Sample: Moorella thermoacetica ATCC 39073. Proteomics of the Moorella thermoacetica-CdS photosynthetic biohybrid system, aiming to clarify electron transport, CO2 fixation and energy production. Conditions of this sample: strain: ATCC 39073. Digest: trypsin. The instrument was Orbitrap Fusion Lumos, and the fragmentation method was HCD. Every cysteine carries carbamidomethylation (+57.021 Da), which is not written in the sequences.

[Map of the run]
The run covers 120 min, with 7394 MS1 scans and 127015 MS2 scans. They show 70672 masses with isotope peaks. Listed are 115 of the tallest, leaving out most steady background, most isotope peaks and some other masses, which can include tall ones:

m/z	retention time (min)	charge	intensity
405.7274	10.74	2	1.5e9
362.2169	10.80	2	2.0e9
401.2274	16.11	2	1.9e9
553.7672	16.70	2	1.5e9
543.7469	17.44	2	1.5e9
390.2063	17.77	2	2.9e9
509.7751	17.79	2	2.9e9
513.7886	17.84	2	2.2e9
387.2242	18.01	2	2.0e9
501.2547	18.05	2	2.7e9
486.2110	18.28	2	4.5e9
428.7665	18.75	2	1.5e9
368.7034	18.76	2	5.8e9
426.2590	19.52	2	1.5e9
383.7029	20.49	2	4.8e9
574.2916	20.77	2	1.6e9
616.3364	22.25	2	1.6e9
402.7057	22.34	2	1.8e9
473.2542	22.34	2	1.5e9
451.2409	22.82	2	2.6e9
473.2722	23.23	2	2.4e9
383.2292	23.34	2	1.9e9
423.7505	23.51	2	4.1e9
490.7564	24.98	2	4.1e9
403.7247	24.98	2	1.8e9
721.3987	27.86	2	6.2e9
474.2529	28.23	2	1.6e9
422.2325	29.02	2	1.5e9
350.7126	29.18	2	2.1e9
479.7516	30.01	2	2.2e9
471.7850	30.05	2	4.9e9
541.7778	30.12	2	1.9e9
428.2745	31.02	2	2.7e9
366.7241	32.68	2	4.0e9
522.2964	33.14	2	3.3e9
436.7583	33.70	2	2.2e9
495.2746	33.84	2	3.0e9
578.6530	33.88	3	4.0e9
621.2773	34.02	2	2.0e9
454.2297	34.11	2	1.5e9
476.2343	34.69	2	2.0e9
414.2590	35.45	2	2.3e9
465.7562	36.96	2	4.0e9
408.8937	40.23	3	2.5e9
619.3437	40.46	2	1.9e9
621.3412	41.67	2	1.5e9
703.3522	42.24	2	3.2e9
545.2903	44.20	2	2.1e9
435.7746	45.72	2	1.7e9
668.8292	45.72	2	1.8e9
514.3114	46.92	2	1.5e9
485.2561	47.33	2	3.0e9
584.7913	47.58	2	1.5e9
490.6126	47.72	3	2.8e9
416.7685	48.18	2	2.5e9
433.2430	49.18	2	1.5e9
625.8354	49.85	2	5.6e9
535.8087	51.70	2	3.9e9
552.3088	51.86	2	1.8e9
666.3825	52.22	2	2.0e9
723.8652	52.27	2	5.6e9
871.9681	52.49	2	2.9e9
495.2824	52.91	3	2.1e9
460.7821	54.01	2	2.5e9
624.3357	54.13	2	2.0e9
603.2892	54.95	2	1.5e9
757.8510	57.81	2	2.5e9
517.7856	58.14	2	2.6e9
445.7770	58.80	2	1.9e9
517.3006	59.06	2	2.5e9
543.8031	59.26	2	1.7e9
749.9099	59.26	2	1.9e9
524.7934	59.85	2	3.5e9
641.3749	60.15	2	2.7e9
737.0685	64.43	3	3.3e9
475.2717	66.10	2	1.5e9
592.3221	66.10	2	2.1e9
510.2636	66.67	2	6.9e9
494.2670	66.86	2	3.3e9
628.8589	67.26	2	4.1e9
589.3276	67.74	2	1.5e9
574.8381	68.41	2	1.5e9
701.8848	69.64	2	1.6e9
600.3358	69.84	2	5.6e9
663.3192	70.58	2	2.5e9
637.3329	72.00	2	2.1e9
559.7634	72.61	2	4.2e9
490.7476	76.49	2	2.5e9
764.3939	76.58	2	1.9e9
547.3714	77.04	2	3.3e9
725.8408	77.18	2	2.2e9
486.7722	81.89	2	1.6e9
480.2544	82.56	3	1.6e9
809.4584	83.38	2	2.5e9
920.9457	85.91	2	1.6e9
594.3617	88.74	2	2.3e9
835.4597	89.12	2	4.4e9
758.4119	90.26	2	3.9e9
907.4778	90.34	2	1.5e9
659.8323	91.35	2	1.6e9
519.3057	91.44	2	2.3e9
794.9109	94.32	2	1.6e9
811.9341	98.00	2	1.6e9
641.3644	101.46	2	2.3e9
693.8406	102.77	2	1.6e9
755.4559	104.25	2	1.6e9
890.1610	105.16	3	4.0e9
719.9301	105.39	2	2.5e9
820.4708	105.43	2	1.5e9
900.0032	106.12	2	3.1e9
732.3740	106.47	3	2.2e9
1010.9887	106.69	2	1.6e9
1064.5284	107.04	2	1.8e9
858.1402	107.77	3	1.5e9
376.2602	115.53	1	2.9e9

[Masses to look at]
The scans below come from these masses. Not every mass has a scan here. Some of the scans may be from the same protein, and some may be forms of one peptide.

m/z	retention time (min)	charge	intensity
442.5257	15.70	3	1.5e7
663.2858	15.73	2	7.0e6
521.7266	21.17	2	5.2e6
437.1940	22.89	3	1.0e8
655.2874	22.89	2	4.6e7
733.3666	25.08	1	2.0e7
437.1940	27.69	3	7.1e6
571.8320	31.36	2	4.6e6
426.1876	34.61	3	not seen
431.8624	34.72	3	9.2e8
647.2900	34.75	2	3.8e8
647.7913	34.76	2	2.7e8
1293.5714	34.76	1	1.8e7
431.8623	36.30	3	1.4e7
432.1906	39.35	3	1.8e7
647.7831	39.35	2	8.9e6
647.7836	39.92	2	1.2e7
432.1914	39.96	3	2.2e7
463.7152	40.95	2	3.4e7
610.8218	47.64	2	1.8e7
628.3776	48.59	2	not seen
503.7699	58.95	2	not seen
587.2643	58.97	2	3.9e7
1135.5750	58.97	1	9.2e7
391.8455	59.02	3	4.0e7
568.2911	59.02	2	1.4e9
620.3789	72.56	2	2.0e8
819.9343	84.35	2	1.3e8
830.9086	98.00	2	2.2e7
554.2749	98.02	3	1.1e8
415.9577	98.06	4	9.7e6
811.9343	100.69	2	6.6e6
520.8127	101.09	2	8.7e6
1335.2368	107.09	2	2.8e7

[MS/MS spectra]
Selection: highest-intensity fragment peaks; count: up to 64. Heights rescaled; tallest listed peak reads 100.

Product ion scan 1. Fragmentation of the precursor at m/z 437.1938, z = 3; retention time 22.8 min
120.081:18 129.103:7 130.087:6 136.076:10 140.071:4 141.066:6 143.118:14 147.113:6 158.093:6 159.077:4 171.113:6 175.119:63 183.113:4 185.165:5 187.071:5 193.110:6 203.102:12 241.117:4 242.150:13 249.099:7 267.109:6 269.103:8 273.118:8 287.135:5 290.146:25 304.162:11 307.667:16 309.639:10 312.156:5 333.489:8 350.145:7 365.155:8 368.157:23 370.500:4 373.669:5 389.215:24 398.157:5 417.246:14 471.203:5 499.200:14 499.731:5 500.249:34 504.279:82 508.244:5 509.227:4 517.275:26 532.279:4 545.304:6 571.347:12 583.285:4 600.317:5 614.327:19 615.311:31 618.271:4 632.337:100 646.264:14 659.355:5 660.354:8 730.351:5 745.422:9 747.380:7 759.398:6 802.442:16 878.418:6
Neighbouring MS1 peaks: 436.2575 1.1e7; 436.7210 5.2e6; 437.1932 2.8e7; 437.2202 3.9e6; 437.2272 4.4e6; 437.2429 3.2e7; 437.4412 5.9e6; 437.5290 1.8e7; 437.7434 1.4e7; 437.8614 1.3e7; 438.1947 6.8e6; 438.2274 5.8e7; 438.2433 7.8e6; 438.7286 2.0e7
Assigned peaks: 120.081 Imm-F | 158.093 y1-NH3 | 175.119 y1 | 203.102 a2 | 273.118 y2-NH3 | 290.146 y2 | 350.145 b3-H2O | 368.157 b3 | 389.215 y3 | 471.203 a4 | 499.200 b4 | 500.249 y4-NH3 | 517.275 y4 | 618.271 a5 | 646.264 b5 | 747.380 y6-CH4SO | 878.418 y7-CH4SO
Possible identities:
1) TEHMFM[+15.9949]QVDR, probability 99%
From: Pyruvate, phosphate dikinase (Moth_0607, Q2RKV2)
Probable co-eluting peptide: AGIQSIER [z=2] - 242.150 b3 | 304.162 y2 | 417.246 y3 | 504.279 y4 | 632.337 y5 | 745.422 y6 | 802.442 y7

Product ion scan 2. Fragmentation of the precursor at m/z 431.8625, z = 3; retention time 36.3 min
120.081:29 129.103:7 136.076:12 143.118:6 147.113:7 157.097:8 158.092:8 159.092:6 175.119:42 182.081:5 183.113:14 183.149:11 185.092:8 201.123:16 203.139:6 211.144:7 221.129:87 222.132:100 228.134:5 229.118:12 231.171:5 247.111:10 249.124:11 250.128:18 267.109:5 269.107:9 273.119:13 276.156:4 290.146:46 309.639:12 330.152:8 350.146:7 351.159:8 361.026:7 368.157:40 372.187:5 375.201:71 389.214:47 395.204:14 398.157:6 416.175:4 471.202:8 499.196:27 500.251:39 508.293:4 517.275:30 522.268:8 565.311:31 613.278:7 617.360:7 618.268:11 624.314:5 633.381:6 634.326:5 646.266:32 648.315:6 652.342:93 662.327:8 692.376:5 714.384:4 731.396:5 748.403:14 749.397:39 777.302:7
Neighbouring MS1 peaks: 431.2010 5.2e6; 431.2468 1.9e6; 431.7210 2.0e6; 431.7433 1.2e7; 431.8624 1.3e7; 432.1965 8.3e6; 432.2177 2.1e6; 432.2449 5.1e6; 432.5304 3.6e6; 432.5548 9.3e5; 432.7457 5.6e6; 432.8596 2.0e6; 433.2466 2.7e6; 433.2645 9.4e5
Relative to scan 1, this peptide measures about 15.99 Da lighter. Recurring here: scan 1's b3, b4, b5, y1, y2, y3 and y4.
Assigned peaks: 120.081 Imm-F | 158.092 y1-NH3 | 175.119 y1 | 273.119 y2-NH3 | 290.146 y2 | 350.146 b3-H2O | 368.157 b3 | 372.187 y3-NH3 | 389.214 y3 | 416.175 int HMF | 471.202 a4 | 499.196 b4 | 500.251 y4-NH3 | 517.275 y4 | 618.268 a5 | 646.266 b5 | 648.315 y5 | 777.302 b6
Possible identities:
1) TEHMFMQVDR, probability 99%
From: Pyruvate, phosphate dikinase (Moth_0607, Q2RKV2)
Probable co-eluting peptide: LPSGLGYR [z=2] - 211.144 b2 | 395.204 y3 | 565.311 y5 | 652.342 y6 | 749.397 y7

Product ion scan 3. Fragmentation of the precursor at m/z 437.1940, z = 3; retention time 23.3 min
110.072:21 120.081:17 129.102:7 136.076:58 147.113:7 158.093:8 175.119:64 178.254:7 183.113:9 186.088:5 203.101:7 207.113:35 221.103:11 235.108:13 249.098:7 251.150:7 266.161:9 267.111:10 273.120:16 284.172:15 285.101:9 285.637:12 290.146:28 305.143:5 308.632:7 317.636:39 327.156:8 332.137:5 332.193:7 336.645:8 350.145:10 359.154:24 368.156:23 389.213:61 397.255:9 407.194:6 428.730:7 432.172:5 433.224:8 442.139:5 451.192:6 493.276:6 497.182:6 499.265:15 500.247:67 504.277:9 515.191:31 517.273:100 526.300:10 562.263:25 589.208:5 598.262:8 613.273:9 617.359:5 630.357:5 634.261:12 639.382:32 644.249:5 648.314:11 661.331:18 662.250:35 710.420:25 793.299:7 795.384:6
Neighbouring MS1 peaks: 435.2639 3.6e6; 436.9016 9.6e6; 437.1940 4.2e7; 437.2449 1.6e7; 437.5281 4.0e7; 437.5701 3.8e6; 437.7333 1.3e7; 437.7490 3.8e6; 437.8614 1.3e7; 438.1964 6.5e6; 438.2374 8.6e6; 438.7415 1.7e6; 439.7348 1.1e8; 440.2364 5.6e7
Same precursor as scan 1 and at about the same time. A modification may sit on another residue here, which would move the fragments between the two sites. Shared peaks include scan 1's b3, y1, y2, y3 and y4.
Assigned peaks: 110.072 Imm-H | 120.081 Imm-F | 158.093 y1-NH3 | 175.119 y1 | 203.101 a2 | 249.098 int EH-H2O | 267.111 int EH | 273.120 y2-NH3 | 285.101 int HM[+15.9949] | 290.146 y2 | 350.145 b3-H2O | 368.156 b3 | 389.213 y3 | 432.172 int HM[+15.9949]F | 451.192 b4-CH4SO | 497.182 b4-H2O | 499.265 y4-H2O | 500.247 y4-NH3 | 515.191 b4 | 517.273 y4 | 598.262 b5-CH4SO | 644.249 b5-H2O | 648.314 y5 | 793.299 b6 | 795.384 y6
Possible identities:
1) TEHM[+15.9949]FMQVDR, probability 99%
From: Pyruvate, phosphate dikinase (Moth_0607, Q2RKV2)
Probable co-eluting peptide: YALEIHK [z=2] - 147.113 y1 | 235.108 b2 | 284.172 y2 | 397.255 y3 | 526.300 y4 | 639.382 y5 | 710.420 y6

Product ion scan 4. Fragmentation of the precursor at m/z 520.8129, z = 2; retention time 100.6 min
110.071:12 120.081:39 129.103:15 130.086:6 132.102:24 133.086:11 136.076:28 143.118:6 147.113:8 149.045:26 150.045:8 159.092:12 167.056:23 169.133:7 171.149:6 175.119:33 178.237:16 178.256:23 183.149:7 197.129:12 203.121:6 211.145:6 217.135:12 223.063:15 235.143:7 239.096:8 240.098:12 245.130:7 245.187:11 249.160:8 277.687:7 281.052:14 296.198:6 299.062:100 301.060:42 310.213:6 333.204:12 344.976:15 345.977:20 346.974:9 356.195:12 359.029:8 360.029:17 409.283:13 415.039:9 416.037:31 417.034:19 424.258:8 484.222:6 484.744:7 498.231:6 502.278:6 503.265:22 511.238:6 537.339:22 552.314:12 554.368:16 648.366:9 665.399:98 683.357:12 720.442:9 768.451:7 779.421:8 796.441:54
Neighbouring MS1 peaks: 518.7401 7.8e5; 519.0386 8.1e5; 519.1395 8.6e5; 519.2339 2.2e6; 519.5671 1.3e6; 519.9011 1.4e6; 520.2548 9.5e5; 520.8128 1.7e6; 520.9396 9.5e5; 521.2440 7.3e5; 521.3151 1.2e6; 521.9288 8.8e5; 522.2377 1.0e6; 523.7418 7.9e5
Assigned peaks: 132.102 y1 | 183.149 a2 | 211.145 b2 | 245.187 y2 | 296.198 int PVV | 310.213 b3 | 356.195 int VQQ | 409.283 b4 | 424.258 int PVVQ | 537.339 b5 | 552.314 int PVVQQ | 665.399 b6 | 683.357 int PVVQQM | 768.451 a7 | 779.421 b7-NH3 | 796.441 b7
Possible identities:
1) LPVVQQMIL, probability 99%
From: Pyruvate, phosphate dikinase (Moth_0607, Q2RKV2)

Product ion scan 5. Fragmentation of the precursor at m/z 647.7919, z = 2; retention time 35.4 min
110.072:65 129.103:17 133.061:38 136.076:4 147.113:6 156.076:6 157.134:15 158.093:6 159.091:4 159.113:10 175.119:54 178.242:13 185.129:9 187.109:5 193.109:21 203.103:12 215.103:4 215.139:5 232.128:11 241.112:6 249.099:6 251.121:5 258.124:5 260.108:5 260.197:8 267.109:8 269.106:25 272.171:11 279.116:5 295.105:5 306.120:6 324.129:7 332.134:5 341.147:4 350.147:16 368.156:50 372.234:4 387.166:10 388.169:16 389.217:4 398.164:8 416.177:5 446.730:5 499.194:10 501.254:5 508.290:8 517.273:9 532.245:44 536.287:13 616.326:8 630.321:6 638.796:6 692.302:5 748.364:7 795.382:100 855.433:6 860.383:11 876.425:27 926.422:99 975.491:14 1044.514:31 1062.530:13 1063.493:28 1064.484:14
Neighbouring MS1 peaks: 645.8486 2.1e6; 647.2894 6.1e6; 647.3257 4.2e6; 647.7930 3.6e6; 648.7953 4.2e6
Assigned peaks: 110.072 Imm-H | 158.093 y1-NH3 | 175.119 y1 | 187.109 int VD-CO | 203.103 a2 | 215.103 int VD | 241.112 int HM-CO | 249.099 int EH-H2O | 251.121 int MF-CO | 260.108 int MQ | 267.109 int EH | 269.106 int HM | 279.116 int MF | 350.147 b3-H2O | 368.156 b3 | 389.217 y3 | 416.177 int HMF | 499.194 b4 | 517.273 y4 | 532.245 y8++ | 795.382 y6 | 926.422 y7
Possible identities:
1) TEHMFMQVDR picked at isotope +1, probability 99%
From: Pyruvate, phosphate dikinase (Moth_0607, Q2RKV2)

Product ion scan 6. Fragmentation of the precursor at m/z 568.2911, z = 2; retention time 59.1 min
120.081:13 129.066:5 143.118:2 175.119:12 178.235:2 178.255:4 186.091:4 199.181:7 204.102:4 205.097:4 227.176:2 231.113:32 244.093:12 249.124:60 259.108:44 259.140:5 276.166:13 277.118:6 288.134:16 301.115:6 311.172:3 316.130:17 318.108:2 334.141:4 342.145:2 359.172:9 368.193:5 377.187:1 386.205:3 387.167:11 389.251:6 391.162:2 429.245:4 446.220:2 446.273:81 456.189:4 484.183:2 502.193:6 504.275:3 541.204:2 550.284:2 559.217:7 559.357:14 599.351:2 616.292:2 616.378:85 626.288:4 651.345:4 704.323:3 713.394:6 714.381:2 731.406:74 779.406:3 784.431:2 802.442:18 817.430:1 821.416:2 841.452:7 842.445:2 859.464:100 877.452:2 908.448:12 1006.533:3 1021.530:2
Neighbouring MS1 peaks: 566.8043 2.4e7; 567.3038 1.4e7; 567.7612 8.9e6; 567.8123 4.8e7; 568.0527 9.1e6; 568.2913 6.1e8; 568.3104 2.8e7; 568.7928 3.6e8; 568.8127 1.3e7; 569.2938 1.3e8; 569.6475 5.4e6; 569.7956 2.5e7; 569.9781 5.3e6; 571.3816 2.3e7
Assigned peaks: 120.081 Imm-F | 129.066 int GA | 175.119 y1 | 205.097 int FG | 244.093 int GAD | 249.124 a2 | 259.108 b2-H2O | 259.140 y2-NH3 | 276.166 y2 | 277.118 b2 | 301.115 int GADG | 316.130 b3-H2O | 334.141 b3 | 387.167 b4-H2O | 389.251 y3 | 391.162 int FGAD | 429.245 y4-NH3 | 446.273 y4 | 502.193 b5-H2O | 559.217 b6-H2O | 559.357 y5 | 599.351 y6-NH3 | 616.378 y6 | 713.394 y7-H2O | 714.381 y7-NH3 | 731.406 y7 | 784.431 y8-H2O | 802.442 y8 | 841.452 y9-H2O | 842.445 y9-NH3 | 859.464 y9 | 1006.533 y10
Possible identities:
1) EFGADGIGLTR, probability 99%
From: Pyruvate, phosphate dikinase (Moth_0607, Q2RKV2)
Probable co-eluting peptide: IIEQFSLER [z=2] - 227.176 b2 | 504.275 y4 | 651.345 y5 | 779.406 y6 | 908.448 y7 | 1021.530 y8

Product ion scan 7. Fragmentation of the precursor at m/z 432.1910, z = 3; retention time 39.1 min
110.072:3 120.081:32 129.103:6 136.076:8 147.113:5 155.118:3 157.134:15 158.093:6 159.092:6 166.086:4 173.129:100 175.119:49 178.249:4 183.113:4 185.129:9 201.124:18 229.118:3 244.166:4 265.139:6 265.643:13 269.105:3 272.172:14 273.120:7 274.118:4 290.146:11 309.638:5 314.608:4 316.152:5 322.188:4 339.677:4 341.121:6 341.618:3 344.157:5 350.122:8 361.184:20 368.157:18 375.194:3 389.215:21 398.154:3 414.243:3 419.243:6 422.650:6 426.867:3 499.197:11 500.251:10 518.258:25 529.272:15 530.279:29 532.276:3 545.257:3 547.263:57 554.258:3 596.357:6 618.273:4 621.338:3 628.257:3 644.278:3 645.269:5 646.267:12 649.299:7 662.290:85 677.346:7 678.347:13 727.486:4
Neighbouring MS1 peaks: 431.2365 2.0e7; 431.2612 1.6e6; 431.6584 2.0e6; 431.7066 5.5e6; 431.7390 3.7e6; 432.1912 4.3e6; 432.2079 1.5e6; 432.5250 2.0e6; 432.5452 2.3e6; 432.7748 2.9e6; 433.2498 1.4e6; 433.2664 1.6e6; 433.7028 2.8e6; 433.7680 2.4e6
Compared with scan 2, this peptide measures about 0.99 Da heavier. Recurring here: that scan's b3, b4, b5, y1, y2 and y3. Moved by the same mass: that scan's y4 to 518.258, y5 to 649.299.
Assigned peaks: 110.072 Imm-H | 120.081 Imm-F | 158.093 y1-NH3 | 175.119 y1 | 273.120 y2-NH3 | 290.146 y2 | 368.157 b3 | 389.215 y3 | 499.197 b4 | 500.251 y4-H2O | 518.258 y4 | 618.273 a5 | 628.257 b5-H2O | 646.267 b5 | 649.299 y5
Possible identities:
1) TEHMFMQ[+0.9840]VDR, probability 99%
From: Pyruvate, phosphate dikinase (Moth_0607, Q2RKV2)

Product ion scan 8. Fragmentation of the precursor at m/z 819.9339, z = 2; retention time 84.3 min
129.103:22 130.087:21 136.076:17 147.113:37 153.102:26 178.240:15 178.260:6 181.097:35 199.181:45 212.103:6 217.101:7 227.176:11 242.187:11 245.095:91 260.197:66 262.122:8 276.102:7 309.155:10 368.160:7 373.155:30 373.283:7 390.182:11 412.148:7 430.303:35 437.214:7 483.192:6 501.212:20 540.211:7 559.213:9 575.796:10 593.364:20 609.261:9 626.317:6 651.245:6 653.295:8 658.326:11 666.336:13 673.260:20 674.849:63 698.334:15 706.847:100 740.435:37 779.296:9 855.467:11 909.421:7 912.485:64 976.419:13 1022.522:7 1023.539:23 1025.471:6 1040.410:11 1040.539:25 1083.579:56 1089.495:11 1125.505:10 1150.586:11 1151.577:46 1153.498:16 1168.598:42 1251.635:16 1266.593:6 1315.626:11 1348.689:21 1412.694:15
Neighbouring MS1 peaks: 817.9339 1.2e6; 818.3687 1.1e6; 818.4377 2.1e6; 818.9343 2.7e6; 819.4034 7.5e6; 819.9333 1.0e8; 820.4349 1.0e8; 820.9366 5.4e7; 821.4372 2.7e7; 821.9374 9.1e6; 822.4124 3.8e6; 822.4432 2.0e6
Assigned peaks: 129.103 y1-H2O | 130.087 y1-NH3 | 136.076 Imm-Y | 147.113 y1 | 199.181 a2 | 217.101 int PM[+15.9949]-CO | 227.176 b2 | 242.187 y2-H2O | 245.095 int PM[+15.9949] | 260.197 y2 | 276.102 int M[+15.9949]Q | 368.160 int FYG | 373.155 int PM[+15.9949]Q | 373.283 y3 | 430.303 y4 | 501.212 int PM[+15.9949]QQ | 575.796 y10-H2O++ | 593.364 y5 | 658.326 y11++ | 673.260 int PM[+15.9949]QQGD | 674.849 y12-CH4SO++ | 698.334 y12-NH3++ | 706.847 y12++ | 740.435 y6 | 855.467 y7 | 912.485 y8 | 1022.522 y9-H2O | 1040.539 y9 | 1150.586 y10-H2O | 1151.577 y10-NH3 | 1168.598 y10 | 1251.635 y11-CH4SO | 1266.593 b11 | 1315.626 y11 | 1348.689 y12-CH4SO | 1412.694 y12
Possible identities:
1) LLPM[+15.9949]QQGDFYGILK, probability 99%
From: Pyruvate, phosphate dikinase (Moth_0607, Q2RKV2)

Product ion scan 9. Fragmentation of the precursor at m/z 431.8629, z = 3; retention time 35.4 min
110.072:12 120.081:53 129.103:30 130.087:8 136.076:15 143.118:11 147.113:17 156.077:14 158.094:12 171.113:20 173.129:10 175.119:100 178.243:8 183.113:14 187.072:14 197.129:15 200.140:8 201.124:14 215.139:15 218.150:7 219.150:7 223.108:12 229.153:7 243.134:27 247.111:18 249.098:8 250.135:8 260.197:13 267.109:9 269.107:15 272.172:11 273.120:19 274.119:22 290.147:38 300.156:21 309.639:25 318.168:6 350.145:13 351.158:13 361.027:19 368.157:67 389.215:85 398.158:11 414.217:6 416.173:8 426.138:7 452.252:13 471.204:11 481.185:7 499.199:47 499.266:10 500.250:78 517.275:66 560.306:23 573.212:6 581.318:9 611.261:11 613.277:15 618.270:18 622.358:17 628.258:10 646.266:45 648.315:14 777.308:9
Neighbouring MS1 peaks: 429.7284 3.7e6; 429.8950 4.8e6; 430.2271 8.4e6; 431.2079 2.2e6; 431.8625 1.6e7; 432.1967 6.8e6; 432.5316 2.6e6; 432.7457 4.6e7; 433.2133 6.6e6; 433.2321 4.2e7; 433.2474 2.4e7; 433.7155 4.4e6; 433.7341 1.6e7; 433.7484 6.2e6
Same precursor as scan 2. Shared peaks include scan 2's b4, b5, b6, y1, y2, y3, y4 and y5.
Assigned peaks: 110.072 Imm-H | 120.081 Imm-F | 158.094 y1-NH3 | 175.119 y1 | 249.098 int EH-H2O | 250.135 y4-H2O++ | 267.109 int EH | 269.107 int HM | 273.120 y2-NH3 | 290.147 y2 | 350.145 b3-H2O | 368.157 b3 | 389.215 y3 | 416.173 int HMF | 471.204 a4 | 481.185 b4-H2O | 499.199 b4 | 499.266 y4-H2O | 500.250 y4-NH3 | 517.275 y4 | 618.270 a5 | 628.258 b5-H2O | 646.266 b5 | 648.315 y5 | 777.308 b6
Possible identities:
1) TEHMFMQVDR, probability 99%
From: Pyruvate, phosphate dikinase (Moth_0607, Q2RKV2)

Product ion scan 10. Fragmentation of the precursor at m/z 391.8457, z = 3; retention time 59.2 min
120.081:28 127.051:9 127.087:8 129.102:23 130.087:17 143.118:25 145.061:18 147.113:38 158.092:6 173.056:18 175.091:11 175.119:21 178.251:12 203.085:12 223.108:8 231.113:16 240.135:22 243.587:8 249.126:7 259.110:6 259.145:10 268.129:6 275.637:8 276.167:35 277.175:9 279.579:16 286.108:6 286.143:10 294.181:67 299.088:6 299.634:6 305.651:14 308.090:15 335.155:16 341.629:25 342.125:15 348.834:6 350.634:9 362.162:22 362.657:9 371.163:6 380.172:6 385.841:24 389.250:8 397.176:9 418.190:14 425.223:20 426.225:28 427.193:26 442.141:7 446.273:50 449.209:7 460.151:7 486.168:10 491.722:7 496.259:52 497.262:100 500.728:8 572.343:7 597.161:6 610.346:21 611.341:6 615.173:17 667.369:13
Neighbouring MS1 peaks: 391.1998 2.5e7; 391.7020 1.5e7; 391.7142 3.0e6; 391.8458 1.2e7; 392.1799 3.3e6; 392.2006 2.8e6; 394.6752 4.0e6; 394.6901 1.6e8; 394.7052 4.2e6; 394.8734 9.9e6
Relative to scan 6, the neutral mass is about 37.95 Da heavier. The peaks in common include that scan's y1, y2, y3 and y4.
Assigned peaks: 120.081 Imm-F | 158.092 y1-NH3 | 175.119 y1 | 249.126 a2 | 259.110 b2-H2O | 276.167 y2 | 348.834 y10+++ | 385.841 parent-H2O+++ | 389.250 y3 | 446.273 y4 | 449.209 y9++ | 597.161 b6-H2O | 615.173 b6
Possible identities:
1) EFGADGIGLTR with a calcium ion in place of two protons (+37.947 Da) (unlocalised), probability 90%
From: Pyruvate, phosphate dikinase (Moth_0607, Q2RKV2)

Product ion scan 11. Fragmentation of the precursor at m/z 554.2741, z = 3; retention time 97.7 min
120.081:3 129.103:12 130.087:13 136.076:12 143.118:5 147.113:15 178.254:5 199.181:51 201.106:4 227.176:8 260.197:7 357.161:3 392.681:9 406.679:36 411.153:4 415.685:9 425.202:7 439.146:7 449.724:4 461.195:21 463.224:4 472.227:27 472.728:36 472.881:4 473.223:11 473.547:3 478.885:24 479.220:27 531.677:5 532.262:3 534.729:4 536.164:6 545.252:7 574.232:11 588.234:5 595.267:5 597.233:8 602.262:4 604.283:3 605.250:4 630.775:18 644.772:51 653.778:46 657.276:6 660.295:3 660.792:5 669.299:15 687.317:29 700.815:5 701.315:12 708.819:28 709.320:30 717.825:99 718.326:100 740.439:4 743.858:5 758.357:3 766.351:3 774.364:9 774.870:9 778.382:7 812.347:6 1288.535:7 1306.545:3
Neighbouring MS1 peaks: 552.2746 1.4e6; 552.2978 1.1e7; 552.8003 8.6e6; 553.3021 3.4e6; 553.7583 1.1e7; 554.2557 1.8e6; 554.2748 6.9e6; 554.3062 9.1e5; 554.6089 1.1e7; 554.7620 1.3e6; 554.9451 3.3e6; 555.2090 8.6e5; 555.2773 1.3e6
Against scan 8, the neutral mass is about 21.95 Da heavier. Recurring here: scan 8's b2, y1, y2 and y6. Shifted by that mass, divided by the ion's charge: that scan's b11 to 1288.535, y11++ to 669.299, y12++ to 717.825.
Assigned peaks: 120.081 Imm-F | 129.103 y1-H2O | 130.087 y1-NH3 | 136.076 Imm-Y | 147.113 y1 | 199.181 a2 | 227.176 b2 | 260.197 y2 | 357.161 int PMQ | 478.885 y12+++ | 479.220 y12+++ isotope | 595.267 y10-NH3++ | 660.295 y11-H2O++ | 660.792 y11-H2O++ isotope | 669.299 y11++ | 708.819 y12-H2O++ | 709.320 y12-H2O++ isotope | 717.825 y12++ | 718.326 y12++ isotope | 740.439 y6 | 774.364 y13++ | 774.870 y13++ isotope | 1288.535 b11
Possible identities:
1) LLPMQQGDFYGILK with a calcium ion in place of two protons (+37.947 Da) (unlocalised), probability 90%
From: Pyruvate, phosphate dikinase (Moth_0607, Q2RKV2)

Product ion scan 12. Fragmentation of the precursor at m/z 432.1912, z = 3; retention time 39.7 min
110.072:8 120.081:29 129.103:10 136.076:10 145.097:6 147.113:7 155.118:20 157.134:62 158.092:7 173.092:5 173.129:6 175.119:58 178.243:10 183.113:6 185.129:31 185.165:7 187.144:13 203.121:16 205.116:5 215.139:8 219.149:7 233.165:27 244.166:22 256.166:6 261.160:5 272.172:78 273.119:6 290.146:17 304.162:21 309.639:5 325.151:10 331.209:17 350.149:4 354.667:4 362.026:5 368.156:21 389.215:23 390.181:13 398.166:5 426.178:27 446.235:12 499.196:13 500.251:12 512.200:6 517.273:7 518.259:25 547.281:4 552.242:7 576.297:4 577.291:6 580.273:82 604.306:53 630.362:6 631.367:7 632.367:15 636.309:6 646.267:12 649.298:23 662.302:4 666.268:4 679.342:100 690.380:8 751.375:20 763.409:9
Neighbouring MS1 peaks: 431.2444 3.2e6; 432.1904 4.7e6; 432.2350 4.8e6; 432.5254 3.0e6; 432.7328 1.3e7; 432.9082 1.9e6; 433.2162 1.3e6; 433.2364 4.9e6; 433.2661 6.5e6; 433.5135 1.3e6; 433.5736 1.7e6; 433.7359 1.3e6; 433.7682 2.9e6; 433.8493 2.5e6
The same precursor as scan 7. The peaks in common include scan 7's b3, b4, b5, y1, y2, y3, y4 and y5.
Assigned peaks: 110.072 Imm-H | 120.081 Imm-F | 158.092 y1-NH3 | 175.119 y1 | 273.119 y2-NH3 | 290.146 y2 | 325.151 y5++ | 350.149 b3-H2O | 368.156 b3 | 389.215 y3 | 499.196 b4 | 500.251 y4-H2O | 518.259 y4 | 646.267 b5 | 649.298 y5
Possible identities:
1) TEHMFMQ[+0.9840]VDR, probability 95%
From: Pyruvate, phosphate dikinase (Moth_0607, Q2RKV2)

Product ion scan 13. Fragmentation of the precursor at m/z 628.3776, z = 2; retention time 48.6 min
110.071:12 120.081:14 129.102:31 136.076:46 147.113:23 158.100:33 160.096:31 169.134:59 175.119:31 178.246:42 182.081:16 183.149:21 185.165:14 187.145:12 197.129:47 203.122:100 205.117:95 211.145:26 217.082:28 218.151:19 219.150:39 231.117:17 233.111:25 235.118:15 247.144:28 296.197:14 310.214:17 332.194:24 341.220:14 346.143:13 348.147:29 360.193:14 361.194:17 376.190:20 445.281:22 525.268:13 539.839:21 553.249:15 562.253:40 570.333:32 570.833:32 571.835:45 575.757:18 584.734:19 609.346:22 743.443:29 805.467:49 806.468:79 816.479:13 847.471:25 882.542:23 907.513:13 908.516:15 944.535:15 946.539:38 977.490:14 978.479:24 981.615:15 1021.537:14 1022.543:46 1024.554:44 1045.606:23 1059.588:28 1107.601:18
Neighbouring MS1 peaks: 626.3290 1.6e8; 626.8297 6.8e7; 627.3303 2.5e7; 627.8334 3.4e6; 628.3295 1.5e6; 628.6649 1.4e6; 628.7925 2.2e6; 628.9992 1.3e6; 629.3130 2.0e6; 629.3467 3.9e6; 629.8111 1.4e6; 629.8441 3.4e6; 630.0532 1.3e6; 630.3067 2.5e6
Assigned peaks: 129.102 y1-H2O | 147.113 y1 | 183.149 a2 | 211.145 b2 | 218.151 y2 | 310.214 b3 | 539.839 y10-CH4SO++ | 571.835 y10++ | 847.471 y7 | 882.542 y8-CH4SO | 907.513 b8-H2O | 946.539 y8 | 981.615 y9-CH4SO | 1045.606 y9
Possible identities:
1) LPVVQQM[+15.9949]ILAK, probability 90%
From: Pyruvate, phosphate dikinase (Moth_0607, Q2RKV2)

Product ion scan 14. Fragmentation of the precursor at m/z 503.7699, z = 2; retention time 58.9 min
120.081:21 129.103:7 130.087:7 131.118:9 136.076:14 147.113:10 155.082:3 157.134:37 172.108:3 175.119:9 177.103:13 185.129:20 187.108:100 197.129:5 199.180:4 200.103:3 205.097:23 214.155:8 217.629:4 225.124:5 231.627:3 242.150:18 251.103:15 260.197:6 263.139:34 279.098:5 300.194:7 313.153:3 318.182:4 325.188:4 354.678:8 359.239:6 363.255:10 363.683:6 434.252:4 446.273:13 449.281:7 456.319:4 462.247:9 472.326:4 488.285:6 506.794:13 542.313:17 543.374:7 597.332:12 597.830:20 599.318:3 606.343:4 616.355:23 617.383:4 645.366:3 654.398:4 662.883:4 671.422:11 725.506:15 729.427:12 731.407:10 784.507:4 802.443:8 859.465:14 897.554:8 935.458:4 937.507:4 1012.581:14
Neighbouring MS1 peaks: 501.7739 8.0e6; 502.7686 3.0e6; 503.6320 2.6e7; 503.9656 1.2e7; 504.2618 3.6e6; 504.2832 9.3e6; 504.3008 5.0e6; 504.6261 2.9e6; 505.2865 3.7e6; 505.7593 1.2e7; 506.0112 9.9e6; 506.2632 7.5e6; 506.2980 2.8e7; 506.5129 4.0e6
Compared with scan 6, the neutral mass is about 129.04 Da lighter. Shared peaks include that scan's y1, y4, y7, y8 and y9. Moved by the same mass: that scan's b3 to 205.097 (b2 here).
Assigned peaks: 120.081 Imm-F | 175.119 y1 | 177.103 a2 | 205.097 b2 | 446.273 y4 | 731.407 y7 | 802.443 y8 | 859.465 y9
Possible identities:
1) FGADGIGLTR, probability 85%
From: Pyruvate, phosphate dikinase (Moth_0607, Q2RKV2)

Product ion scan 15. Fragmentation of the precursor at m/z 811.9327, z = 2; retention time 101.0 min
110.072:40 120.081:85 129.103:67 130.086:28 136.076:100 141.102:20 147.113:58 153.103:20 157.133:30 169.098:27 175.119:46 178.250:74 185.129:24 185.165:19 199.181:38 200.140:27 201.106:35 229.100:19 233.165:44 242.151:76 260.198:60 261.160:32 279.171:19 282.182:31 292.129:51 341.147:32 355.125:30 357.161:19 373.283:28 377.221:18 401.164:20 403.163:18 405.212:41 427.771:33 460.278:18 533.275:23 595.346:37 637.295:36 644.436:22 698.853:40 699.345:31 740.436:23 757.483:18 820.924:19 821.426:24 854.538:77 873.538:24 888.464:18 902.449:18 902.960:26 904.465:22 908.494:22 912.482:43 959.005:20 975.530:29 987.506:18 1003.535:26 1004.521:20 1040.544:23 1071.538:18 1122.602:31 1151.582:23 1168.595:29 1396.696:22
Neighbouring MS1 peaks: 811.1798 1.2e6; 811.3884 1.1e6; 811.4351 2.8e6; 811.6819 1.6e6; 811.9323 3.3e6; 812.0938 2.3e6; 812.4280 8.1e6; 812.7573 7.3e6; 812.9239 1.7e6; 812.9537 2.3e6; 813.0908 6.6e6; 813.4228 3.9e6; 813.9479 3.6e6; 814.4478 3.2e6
Against scan 8, the neutral mass is about 16.00 Da lighter. Recurring here: that scan's y1, y2, y3, y6, y8, y9 and y10. Moved by the same mass, divided by the ion's charge: that scan's y12 to 1396.696, y12++ to 698.853.
Assigned peaks: 120.081 Imm-F | 129.103 y1-H2O | 130.086 y1-NH3 | 136.076 Imm-Y | 147.113 y1 | 199.181 a2 | 260.198 y2 | 357.161 int PMQ | 373.283 y3 | 698.853 y12++ | 740.436 y6 | 912.482 y8 | 1040.544 y9 | 1151.582 y10-NH3 | 1168.595 y10 | 1396.696 y12
Possible identities:
1) LLPMQQGDFYGILK, probability 99%
From: Pyruvate, phosphate dikinase (Moth_0607, Q2RKV2)
Probable co-eluting peptide: LQEEHPGLVIAGTTHGYLGPDAMPALLAEIK [z=4] - 242.151 b2 | 460.278 y4 | 637.295 b5 | 757.483 y7 | 854.538 y8

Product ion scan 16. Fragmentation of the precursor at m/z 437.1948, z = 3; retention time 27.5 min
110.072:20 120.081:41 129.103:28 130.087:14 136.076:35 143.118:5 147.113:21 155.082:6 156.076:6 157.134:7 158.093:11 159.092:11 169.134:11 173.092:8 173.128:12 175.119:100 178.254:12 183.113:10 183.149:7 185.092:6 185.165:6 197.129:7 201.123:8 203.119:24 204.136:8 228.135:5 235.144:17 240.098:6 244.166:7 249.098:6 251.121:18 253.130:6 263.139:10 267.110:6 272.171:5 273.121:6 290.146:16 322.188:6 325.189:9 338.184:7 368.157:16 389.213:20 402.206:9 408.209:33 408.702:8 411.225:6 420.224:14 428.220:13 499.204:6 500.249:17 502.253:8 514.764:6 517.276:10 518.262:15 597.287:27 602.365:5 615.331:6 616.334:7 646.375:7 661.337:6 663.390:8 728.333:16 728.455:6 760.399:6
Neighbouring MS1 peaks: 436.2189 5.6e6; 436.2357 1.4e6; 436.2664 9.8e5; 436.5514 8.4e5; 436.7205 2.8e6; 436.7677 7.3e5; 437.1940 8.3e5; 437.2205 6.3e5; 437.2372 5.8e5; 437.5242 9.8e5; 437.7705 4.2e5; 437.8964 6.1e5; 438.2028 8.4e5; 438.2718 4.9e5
Same precursor as scan 3, but 4 min later. A modification may sit on another residue here, which would move the fragments between the two sites. Recurring here: that scan's b3, y1, y2, y3 and y4.
Assigned peaks: 110.072 Imm-H | 120.081 Imm-F | 158.093 y1-NH3 | 175.119 y1 | 273.121 y2-NH3 | 290.146 y2 | 368.157 b3 | 389.213 y3 | 499.204 b4 | 500.249 y4-NH3 | 517.276 y4
Possible identities:
1) TEHMFM[+15.9949]QVDR, probability 85%
2) TEHM[+15.9949]FMQVDR, probability 15%
These differ only in where the modification sits.
From: Pyruvate, phosphate dikinase (Moth_0607, Q2RKV2)

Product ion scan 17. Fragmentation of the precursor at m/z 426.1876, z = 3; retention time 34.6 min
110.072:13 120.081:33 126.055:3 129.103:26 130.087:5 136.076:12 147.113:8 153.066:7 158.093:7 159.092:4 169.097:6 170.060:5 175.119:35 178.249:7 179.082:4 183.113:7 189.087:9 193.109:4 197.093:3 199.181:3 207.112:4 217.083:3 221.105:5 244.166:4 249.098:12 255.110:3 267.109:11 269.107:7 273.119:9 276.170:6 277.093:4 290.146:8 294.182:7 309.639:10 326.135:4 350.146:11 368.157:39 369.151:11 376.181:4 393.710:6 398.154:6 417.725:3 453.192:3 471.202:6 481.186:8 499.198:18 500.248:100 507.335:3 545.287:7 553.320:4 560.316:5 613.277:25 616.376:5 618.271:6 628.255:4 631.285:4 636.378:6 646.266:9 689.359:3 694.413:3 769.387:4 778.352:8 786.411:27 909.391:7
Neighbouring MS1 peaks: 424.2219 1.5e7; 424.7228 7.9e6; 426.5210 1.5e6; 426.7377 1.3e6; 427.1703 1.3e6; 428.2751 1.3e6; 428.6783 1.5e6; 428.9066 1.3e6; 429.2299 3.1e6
Compared with scan 2, the neutral mass is about 17.02 Da lighter. Shared peaks include that scan's b3, b4, b5, y1 and y2. Shifted by that mass: that scan's y4 to 500.248, y5 to 631.285.
Assigned peaks: 110.072 Imm-H | 120.081 Imm-F | 158.093 y1-NH3 | 175.119 y1 | 249.098 int EH-H2O | 267.109 int EH | 269.107 int HM | 273.119 y2-NH3 | 290.146 y2 | 326.135 int Q[-17.0265]VD | 350.146 b3-H2O | 368.157 b3 | 471.202 a4 | 481.186 b4-H2O | 499.198 b4 | 500.248 y4 | 613.277 y5-H2O | 618.271 a5 | 628.255 b5-H2O | 631.285 y5 | 646.266 b5 | 778.352 y6 | 909.391 y7
Possible identities:
1) TEHMFMQ[-17.0265]VDR, probability 70%
From: Pyruvate, phosphate dikinase (Moth_0607, Q2RKV2), if the peptide is right

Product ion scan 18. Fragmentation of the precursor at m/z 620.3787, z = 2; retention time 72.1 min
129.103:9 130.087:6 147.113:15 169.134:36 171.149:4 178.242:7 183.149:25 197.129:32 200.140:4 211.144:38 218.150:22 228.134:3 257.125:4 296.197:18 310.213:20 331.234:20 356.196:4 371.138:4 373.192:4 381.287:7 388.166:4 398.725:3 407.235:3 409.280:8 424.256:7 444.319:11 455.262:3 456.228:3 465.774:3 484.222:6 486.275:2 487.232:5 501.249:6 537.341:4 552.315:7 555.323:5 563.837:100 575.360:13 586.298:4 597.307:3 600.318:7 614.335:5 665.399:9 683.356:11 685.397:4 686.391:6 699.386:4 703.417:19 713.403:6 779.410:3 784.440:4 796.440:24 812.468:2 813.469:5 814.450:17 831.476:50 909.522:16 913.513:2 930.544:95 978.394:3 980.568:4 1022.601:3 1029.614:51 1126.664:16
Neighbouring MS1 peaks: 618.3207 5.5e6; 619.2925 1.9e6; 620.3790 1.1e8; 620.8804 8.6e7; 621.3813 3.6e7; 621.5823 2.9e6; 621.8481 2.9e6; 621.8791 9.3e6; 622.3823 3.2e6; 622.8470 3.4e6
Compared with scan 13, the neutral mass is about 16.00 Da lighter. The peaks in common include that scan's b2, b3, y1 and y2. Moved by the same mass, divided by the ion's charge: scan 13's y7 to 831.476, y8 to 930.544, y9 to 1029.614, y10++ to 563.837.
Assigned peaks: 129.103 y1-H2O | 130.087 y1-NH3 | 147.113 y1 | 169.134 int PV-CO | 183.149 a2 | 197.129 int PV | 200.140 y2-H2O | 211.144 b2 | 218.150 y2 | 228.134 int VQ | 257.125 int QQ | 296.197 int PVV | 310.213 b3 | 331.234 y3 | 356.196 int VQQ | 373.192 int QMI | 381.287 a4 | 388.166 int QQM | 409.280 b4 | 424.256 int PVVQ | 444.319 y4 | 455.262 int VVQQ | 465.774 y8++ | 486.275 int QMIL | 487.232 int VQQM | 501.249 int QQMI | 537.341 b5 | 552.315 int PVVQQ | 555.323 y10-NH3++ | 563.837 y10++ | 575.360 y5 | 665.399 b6 | 683.356 int PVVQQM | 686.391 y6-NH3 | 703.417 y6 | 779.410 b7-NH3 | 796.440 b7 | 814.450 y7-NH3 | 831.476 y7 | 909.522 b8 | 913.513 y8-NH3 | 930.544 y8 | 1022.601 b9 | 1029.614 y9 | 1126.664 y10
Possible identities:
1) LPVVQQMILAK, probability 99%
From: Pyruvate, phosphate dikinase (Moth_0607, Q2RKV2)

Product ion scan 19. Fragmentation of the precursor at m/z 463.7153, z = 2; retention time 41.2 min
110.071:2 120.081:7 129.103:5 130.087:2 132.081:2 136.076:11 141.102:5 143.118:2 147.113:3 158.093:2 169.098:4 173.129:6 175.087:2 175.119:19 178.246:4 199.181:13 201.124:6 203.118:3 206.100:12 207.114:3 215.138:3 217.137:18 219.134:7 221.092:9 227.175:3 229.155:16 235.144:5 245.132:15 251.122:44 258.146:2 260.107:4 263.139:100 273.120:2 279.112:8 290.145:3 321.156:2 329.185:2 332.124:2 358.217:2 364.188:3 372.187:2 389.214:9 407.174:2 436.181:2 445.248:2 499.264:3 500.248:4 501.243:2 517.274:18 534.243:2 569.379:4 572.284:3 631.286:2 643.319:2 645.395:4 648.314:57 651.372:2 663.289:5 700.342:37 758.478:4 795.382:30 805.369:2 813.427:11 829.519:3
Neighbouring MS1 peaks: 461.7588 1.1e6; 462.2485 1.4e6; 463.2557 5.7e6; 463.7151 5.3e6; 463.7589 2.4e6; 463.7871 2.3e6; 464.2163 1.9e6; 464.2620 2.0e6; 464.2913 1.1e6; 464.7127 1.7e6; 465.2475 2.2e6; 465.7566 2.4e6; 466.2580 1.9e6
Against scan 2, the neutral mass is about 367.15 Da lighter. Shared peaks include scan 2's y1, y2, y3, y4 and y5. Moved by the same mass: scan 2's b5 to 279.112 (b2 here).
Assigned peaks: 120.081 Imm-F | 158.093 y1-NH3 | 175.119 y1 | 251.122 a2 | 273.120 y2-NH3 | 279.112 b2 | 290.145 y2 | 372.187 y3-NH3 | 389.214 y3 | 407.174 int FMQ | 499.264 y4-H2O | 500.248 y4-NH3 | 517.274 y4 | 631.286 y5-NH3 | 648.314 y5 | 795.382 y6
Possible identities:
1) MFMQVDR, probability 99%
From: Pyruvate, phosphate dikinase (Moth_0607, Q2RKV2)

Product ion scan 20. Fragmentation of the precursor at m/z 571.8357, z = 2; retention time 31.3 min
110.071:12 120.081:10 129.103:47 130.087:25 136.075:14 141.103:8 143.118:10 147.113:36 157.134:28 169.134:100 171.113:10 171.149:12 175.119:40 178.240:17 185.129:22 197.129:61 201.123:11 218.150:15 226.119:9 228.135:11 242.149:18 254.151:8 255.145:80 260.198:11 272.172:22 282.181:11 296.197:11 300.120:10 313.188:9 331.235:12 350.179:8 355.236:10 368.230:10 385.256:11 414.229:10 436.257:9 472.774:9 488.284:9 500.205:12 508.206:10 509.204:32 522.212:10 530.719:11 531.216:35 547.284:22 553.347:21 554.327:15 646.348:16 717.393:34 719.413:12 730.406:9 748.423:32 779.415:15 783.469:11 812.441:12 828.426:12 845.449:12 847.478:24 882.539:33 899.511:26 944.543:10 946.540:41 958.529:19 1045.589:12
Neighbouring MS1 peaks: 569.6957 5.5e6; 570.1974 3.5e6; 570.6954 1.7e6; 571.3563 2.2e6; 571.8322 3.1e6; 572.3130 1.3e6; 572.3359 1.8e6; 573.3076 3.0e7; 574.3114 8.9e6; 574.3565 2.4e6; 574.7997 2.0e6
Compared with scan 13, this peptide measures about 113.08 Da lighter. Recurring here: scan 13's y1, y2, y7 and y8. Shifted by that mass: scan 13's b3 to 197.129 (b2 here).
Assigned peaks: 129.103 y1-H2O | 130.087 y1-NH3 | 147.113 y1 | 169.134 a2 | 197.129 b2 | 201.123 y2-NH3 | 218.150 y2 | 296.197 b3 | 331.235 y3 | 719.413 y6 | 783.469 y7-CH4SO | 812.441 b7 | 847.478 y7 | 882.539 y8-CH4SO | 946.540 y8
Possible identities:
1) PVVQQM[+15.9949]ILAK, probability 99%
From: Pyruvate, phosphate dikinase (Moth_0607, Q2RKV2)

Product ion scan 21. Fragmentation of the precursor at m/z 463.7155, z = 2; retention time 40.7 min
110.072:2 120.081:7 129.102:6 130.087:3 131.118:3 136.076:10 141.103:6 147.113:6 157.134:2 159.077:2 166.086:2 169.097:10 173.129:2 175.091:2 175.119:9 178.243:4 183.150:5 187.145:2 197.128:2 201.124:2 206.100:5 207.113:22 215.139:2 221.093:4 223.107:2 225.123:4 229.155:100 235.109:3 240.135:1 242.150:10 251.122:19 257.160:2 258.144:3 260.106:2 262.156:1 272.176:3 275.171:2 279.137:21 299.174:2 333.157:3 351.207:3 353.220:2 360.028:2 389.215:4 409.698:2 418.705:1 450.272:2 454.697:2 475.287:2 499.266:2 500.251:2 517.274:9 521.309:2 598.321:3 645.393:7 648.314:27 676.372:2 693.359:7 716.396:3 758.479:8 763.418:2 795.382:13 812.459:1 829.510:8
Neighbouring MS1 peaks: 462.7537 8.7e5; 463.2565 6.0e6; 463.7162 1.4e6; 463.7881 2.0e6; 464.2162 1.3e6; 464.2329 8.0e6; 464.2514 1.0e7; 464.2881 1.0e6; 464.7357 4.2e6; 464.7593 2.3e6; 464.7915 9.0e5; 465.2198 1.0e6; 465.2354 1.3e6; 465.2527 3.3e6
Same precursor as scan 19. Recurring here: that scan's y1, y3, y4, y5 and y6.
Assigned peaks: 120.081 Imm-F | 175.119 y1 | 251.122 a2 | 389.215 y3 | 499.266 y4-H2O | 500.251 y4-NH3 | 517.274 y4 | 648.314 y5 | 795.382 y6
Possible identities:
1) MFMQVDR, probability 98%
From: Pyruvate, phosphate dikinase (Moth_0607, Q2RKV2)

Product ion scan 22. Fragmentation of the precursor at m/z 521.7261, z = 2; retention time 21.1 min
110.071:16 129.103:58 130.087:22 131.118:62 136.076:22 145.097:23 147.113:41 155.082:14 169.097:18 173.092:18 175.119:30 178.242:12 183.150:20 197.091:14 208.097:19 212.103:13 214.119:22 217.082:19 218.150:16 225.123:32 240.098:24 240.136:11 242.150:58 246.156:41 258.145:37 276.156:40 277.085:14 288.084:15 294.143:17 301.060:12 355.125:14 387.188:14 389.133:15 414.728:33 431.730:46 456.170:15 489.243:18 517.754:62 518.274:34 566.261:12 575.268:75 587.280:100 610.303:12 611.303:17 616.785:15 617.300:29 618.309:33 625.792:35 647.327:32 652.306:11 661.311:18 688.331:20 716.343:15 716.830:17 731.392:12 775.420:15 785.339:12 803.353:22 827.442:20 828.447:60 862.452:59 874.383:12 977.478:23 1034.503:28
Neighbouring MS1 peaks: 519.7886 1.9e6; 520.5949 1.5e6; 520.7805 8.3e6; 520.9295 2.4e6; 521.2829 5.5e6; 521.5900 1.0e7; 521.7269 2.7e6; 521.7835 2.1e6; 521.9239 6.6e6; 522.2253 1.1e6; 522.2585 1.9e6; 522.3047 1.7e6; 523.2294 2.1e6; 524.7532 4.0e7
Assigned peaks: 175.119 y1 | 212.103 a3 | 240.098 b3 | 246.156 y2 | 294.143 y5++ | 355.125 b4 | 456.170 b5 | 587.280 y5 | 688.331 y6 | 785.339 y7-H2O | 803.353 y7 | 874.383 y8
Possible identities:
1) AN[-17.0265]ADTPEDAR, probability 75%
From: Pyruvate, phosphate dikinase (Moth_0607, Q2RKV2), if the peptide is right

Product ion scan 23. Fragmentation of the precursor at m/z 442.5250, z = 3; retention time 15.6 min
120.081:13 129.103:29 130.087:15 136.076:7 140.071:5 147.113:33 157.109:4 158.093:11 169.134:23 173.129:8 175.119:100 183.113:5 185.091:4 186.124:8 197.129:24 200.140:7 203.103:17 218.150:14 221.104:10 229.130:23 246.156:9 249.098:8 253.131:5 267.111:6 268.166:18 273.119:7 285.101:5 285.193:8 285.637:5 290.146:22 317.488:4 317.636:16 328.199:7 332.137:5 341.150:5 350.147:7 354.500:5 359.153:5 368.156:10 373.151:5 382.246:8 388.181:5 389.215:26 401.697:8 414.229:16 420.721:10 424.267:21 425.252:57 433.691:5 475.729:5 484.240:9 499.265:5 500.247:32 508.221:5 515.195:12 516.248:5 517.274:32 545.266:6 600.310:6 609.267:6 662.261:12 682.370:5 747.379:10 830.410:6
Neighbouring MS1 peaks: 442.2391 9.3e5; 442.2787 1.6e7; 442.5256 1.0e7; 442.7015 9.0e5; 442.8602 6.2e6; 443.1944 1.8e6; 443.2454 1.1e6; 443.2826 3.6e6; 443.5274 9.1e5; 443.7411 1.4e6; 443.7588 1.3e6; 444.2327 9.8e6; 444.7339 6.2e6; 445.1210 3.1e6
Against scan 16, this peptide measures about 15.99 Da heavier. Shared peaks include that scan's b3, y1, y2, y3 and y4. Moved by the same mass: that scan's b4 to 515.195.
Assigned peaks: 120.081 Imm-F | 157.109 y1-H2O | 158.093 y1-NH3 | 175.119 y1 | 203.103 a2 | 273.119 y2-NH3 | 290.146 y2 | 350.147 b3-H2O | 368.156 b3 | 389.215 y3 | 499.265 y4-H2O | 500.247 y4-NH3 | 515.195 b4 | 517.274 y4 | 600.310 y5-CH4SO | 662.261 b5 | 747.379 y6-CH4SO
Possible identities:
1) TEHM[+15.9949]FM[+15.9949]QVDR, probability 99%
From: Pyruvate, phosphate dikinase (Moth_0607, Q2RKV2)

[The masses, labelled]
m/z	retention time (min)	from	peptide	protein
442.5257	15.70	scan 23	TEHM[+15.9949]FM[+15.9949]QVDR	Pyruvate, phosphate dikinase (Q2RKV2)
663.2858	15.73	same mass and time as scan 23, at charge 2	TEHM[+15.9949]FM[+15.9949]QVDR	Pyruvate, phosphate dikinase (Q2RKV2)
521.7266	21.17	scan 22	AN[-17.0265]ADTPEDAR (uncertain)	Pyruvate, phosphate dikinase (Q2RKV2), if the peptide is right
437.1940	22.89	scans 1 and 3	TEHM[+15.9949]FMQVDR	Pyruvate, phosphate dikinase (Q2RKV2)
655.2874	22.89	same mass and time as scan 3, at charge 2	TEHM[+15.9949]FMQVDR	Pyruvate, phosphate dikinase (Q2RKV2)
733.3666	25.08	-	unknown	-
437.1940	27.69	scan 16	TEHMFM[+15.9949]QVDR (site uncertain)	Pyruvate, phosphate dikinase (Q2RKV2)
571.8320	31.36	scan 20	PVVQQM[+15.9949]ILAK	Pyruvate, phosphate dikinase (Q2RKV2)
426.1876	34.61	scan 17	TEHMFMQ[-17.0265]VDR (uncertain)	Pyruvate, phosphate dikinase (Q2RKV2), if the peptide is right
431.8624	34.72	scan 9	TEHMFMQVDR	Pyruvate, phosphate dikinase (Q2RKV2)
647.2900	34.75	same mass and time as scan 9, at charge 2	TEHMFMQVDR	Pyruvate, phosphate dikinase (Q2RKV2)
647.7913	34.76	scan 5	TEHMFMQVDR picked at isotope +1	Pyruvate, phosphate dikinase (Q2RKV2)
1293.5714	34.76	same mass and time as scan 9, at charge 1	TEHMFMQVDR	Pyruvate, phosphate dikinase (Q2RKV2)
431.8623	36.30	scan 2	TEHMFMQVDR	Pyruvate, phosphate dikinase (Q2RKV2)
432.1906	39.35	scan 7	TEHMFMQ[+0.9840]VDR	Pyruvate, phosphate dikinase (Q2RKV2)
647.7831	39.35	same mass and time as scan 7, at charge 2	TEHMFMQ[+0.9840]VDR	Pyruvate, phosphate dikinase (Q2RKV2)
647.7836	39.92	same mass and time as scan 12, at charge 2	TEHMFMQ[+0.9840]VDR	Pyruvate, phosphate dikinase (Q2RKV2)
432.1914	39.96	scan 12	TEHMFMQ[+0.9840]VDR	Pyruvate, phosphate dikinase (Q2RKV2)
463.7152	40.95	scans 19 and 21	MFMQVDR	Pyruvate, phosphate dikinase (Q2RKV2)
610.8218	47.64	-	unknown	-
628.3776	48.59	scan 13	LPVVQQM[+15.9949]ILAK	Pyruvate, phosphate dikinase (Q2RKV2)
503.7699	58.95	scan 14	FGADGIGLTR	Pyruvate, phosphate dikinase (Q2RKV2)
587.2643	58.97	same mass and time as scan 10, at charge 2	EFGADGIGLTR plus a calcium ion in place of two protons (+37.947 Da), site not determined	Pyruvate, phosphate dikinase (Q2RKV2)
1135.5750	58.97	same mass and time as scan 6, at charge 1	EFGADGIGLTR	Pyruvate, phosphate dikinase (Q2RKV2)
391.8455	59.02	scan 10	EFGADGIGLTR, carrying a calcium ion in place of two protons (+37.947 Da) at an undetermined site	Pyruvate, phosphate dikinase (Q2RKV2)
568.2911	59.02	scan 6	EFGADGIGLTR	Pyruvate, phosphate dikinase (Q2RKV2)
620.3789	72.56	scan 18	LPVVQQMILAK	Pyruvate, phosphate dikinase (Q2RKV2)
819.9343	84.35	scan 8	LLPM[+15.9949]QQGDFYGILK	Pyruvate, phosphate dikinase (Q2RKV2)
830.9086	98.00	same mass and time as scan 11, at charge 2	LLPMQQGDFYGILK + a calcium ion in place of two protons (+37.947 Da) (site open)	Pyruvate, phosphate dikinase (Q2RKV2)
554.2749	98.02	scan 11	LLPMQQGDFYGILK + a calcium ion in place of two protons (+37.947 Da) (site open)	Pyruvate, phosphate dikinase (Q2RKV2)
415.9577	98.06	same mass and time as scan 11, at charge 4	LLPMQQGDFYGILK, carrying a calcium ion in place of two protons (+37.947 Da) at an undetermined site	Pyruvate, phosphate dikinase (Q2RKV2)
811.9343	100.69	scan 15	LLPMQQGDFYGILK	Pyruvate, phosphate dikinase (Q2RKV2)
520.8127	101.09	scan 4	LPVVQQMIL	Pyruvate, phosphate dikinase (Q2RKV2)
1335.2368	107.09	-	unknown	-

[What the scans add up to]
- Scans 1, 2, 3, 4, 5, 6, 7, 8, 9, 10, 11, 12, 13, 14, 15, 16, 18, 19, 20, 21 and 23: 8 peptides of Pyruvate, phosphate dikinase (Moth_0607, Q2RKV2). These scans cover residues 550-581 and 593-606 of its 884 residues. Scans 17 and 22 may belong here too.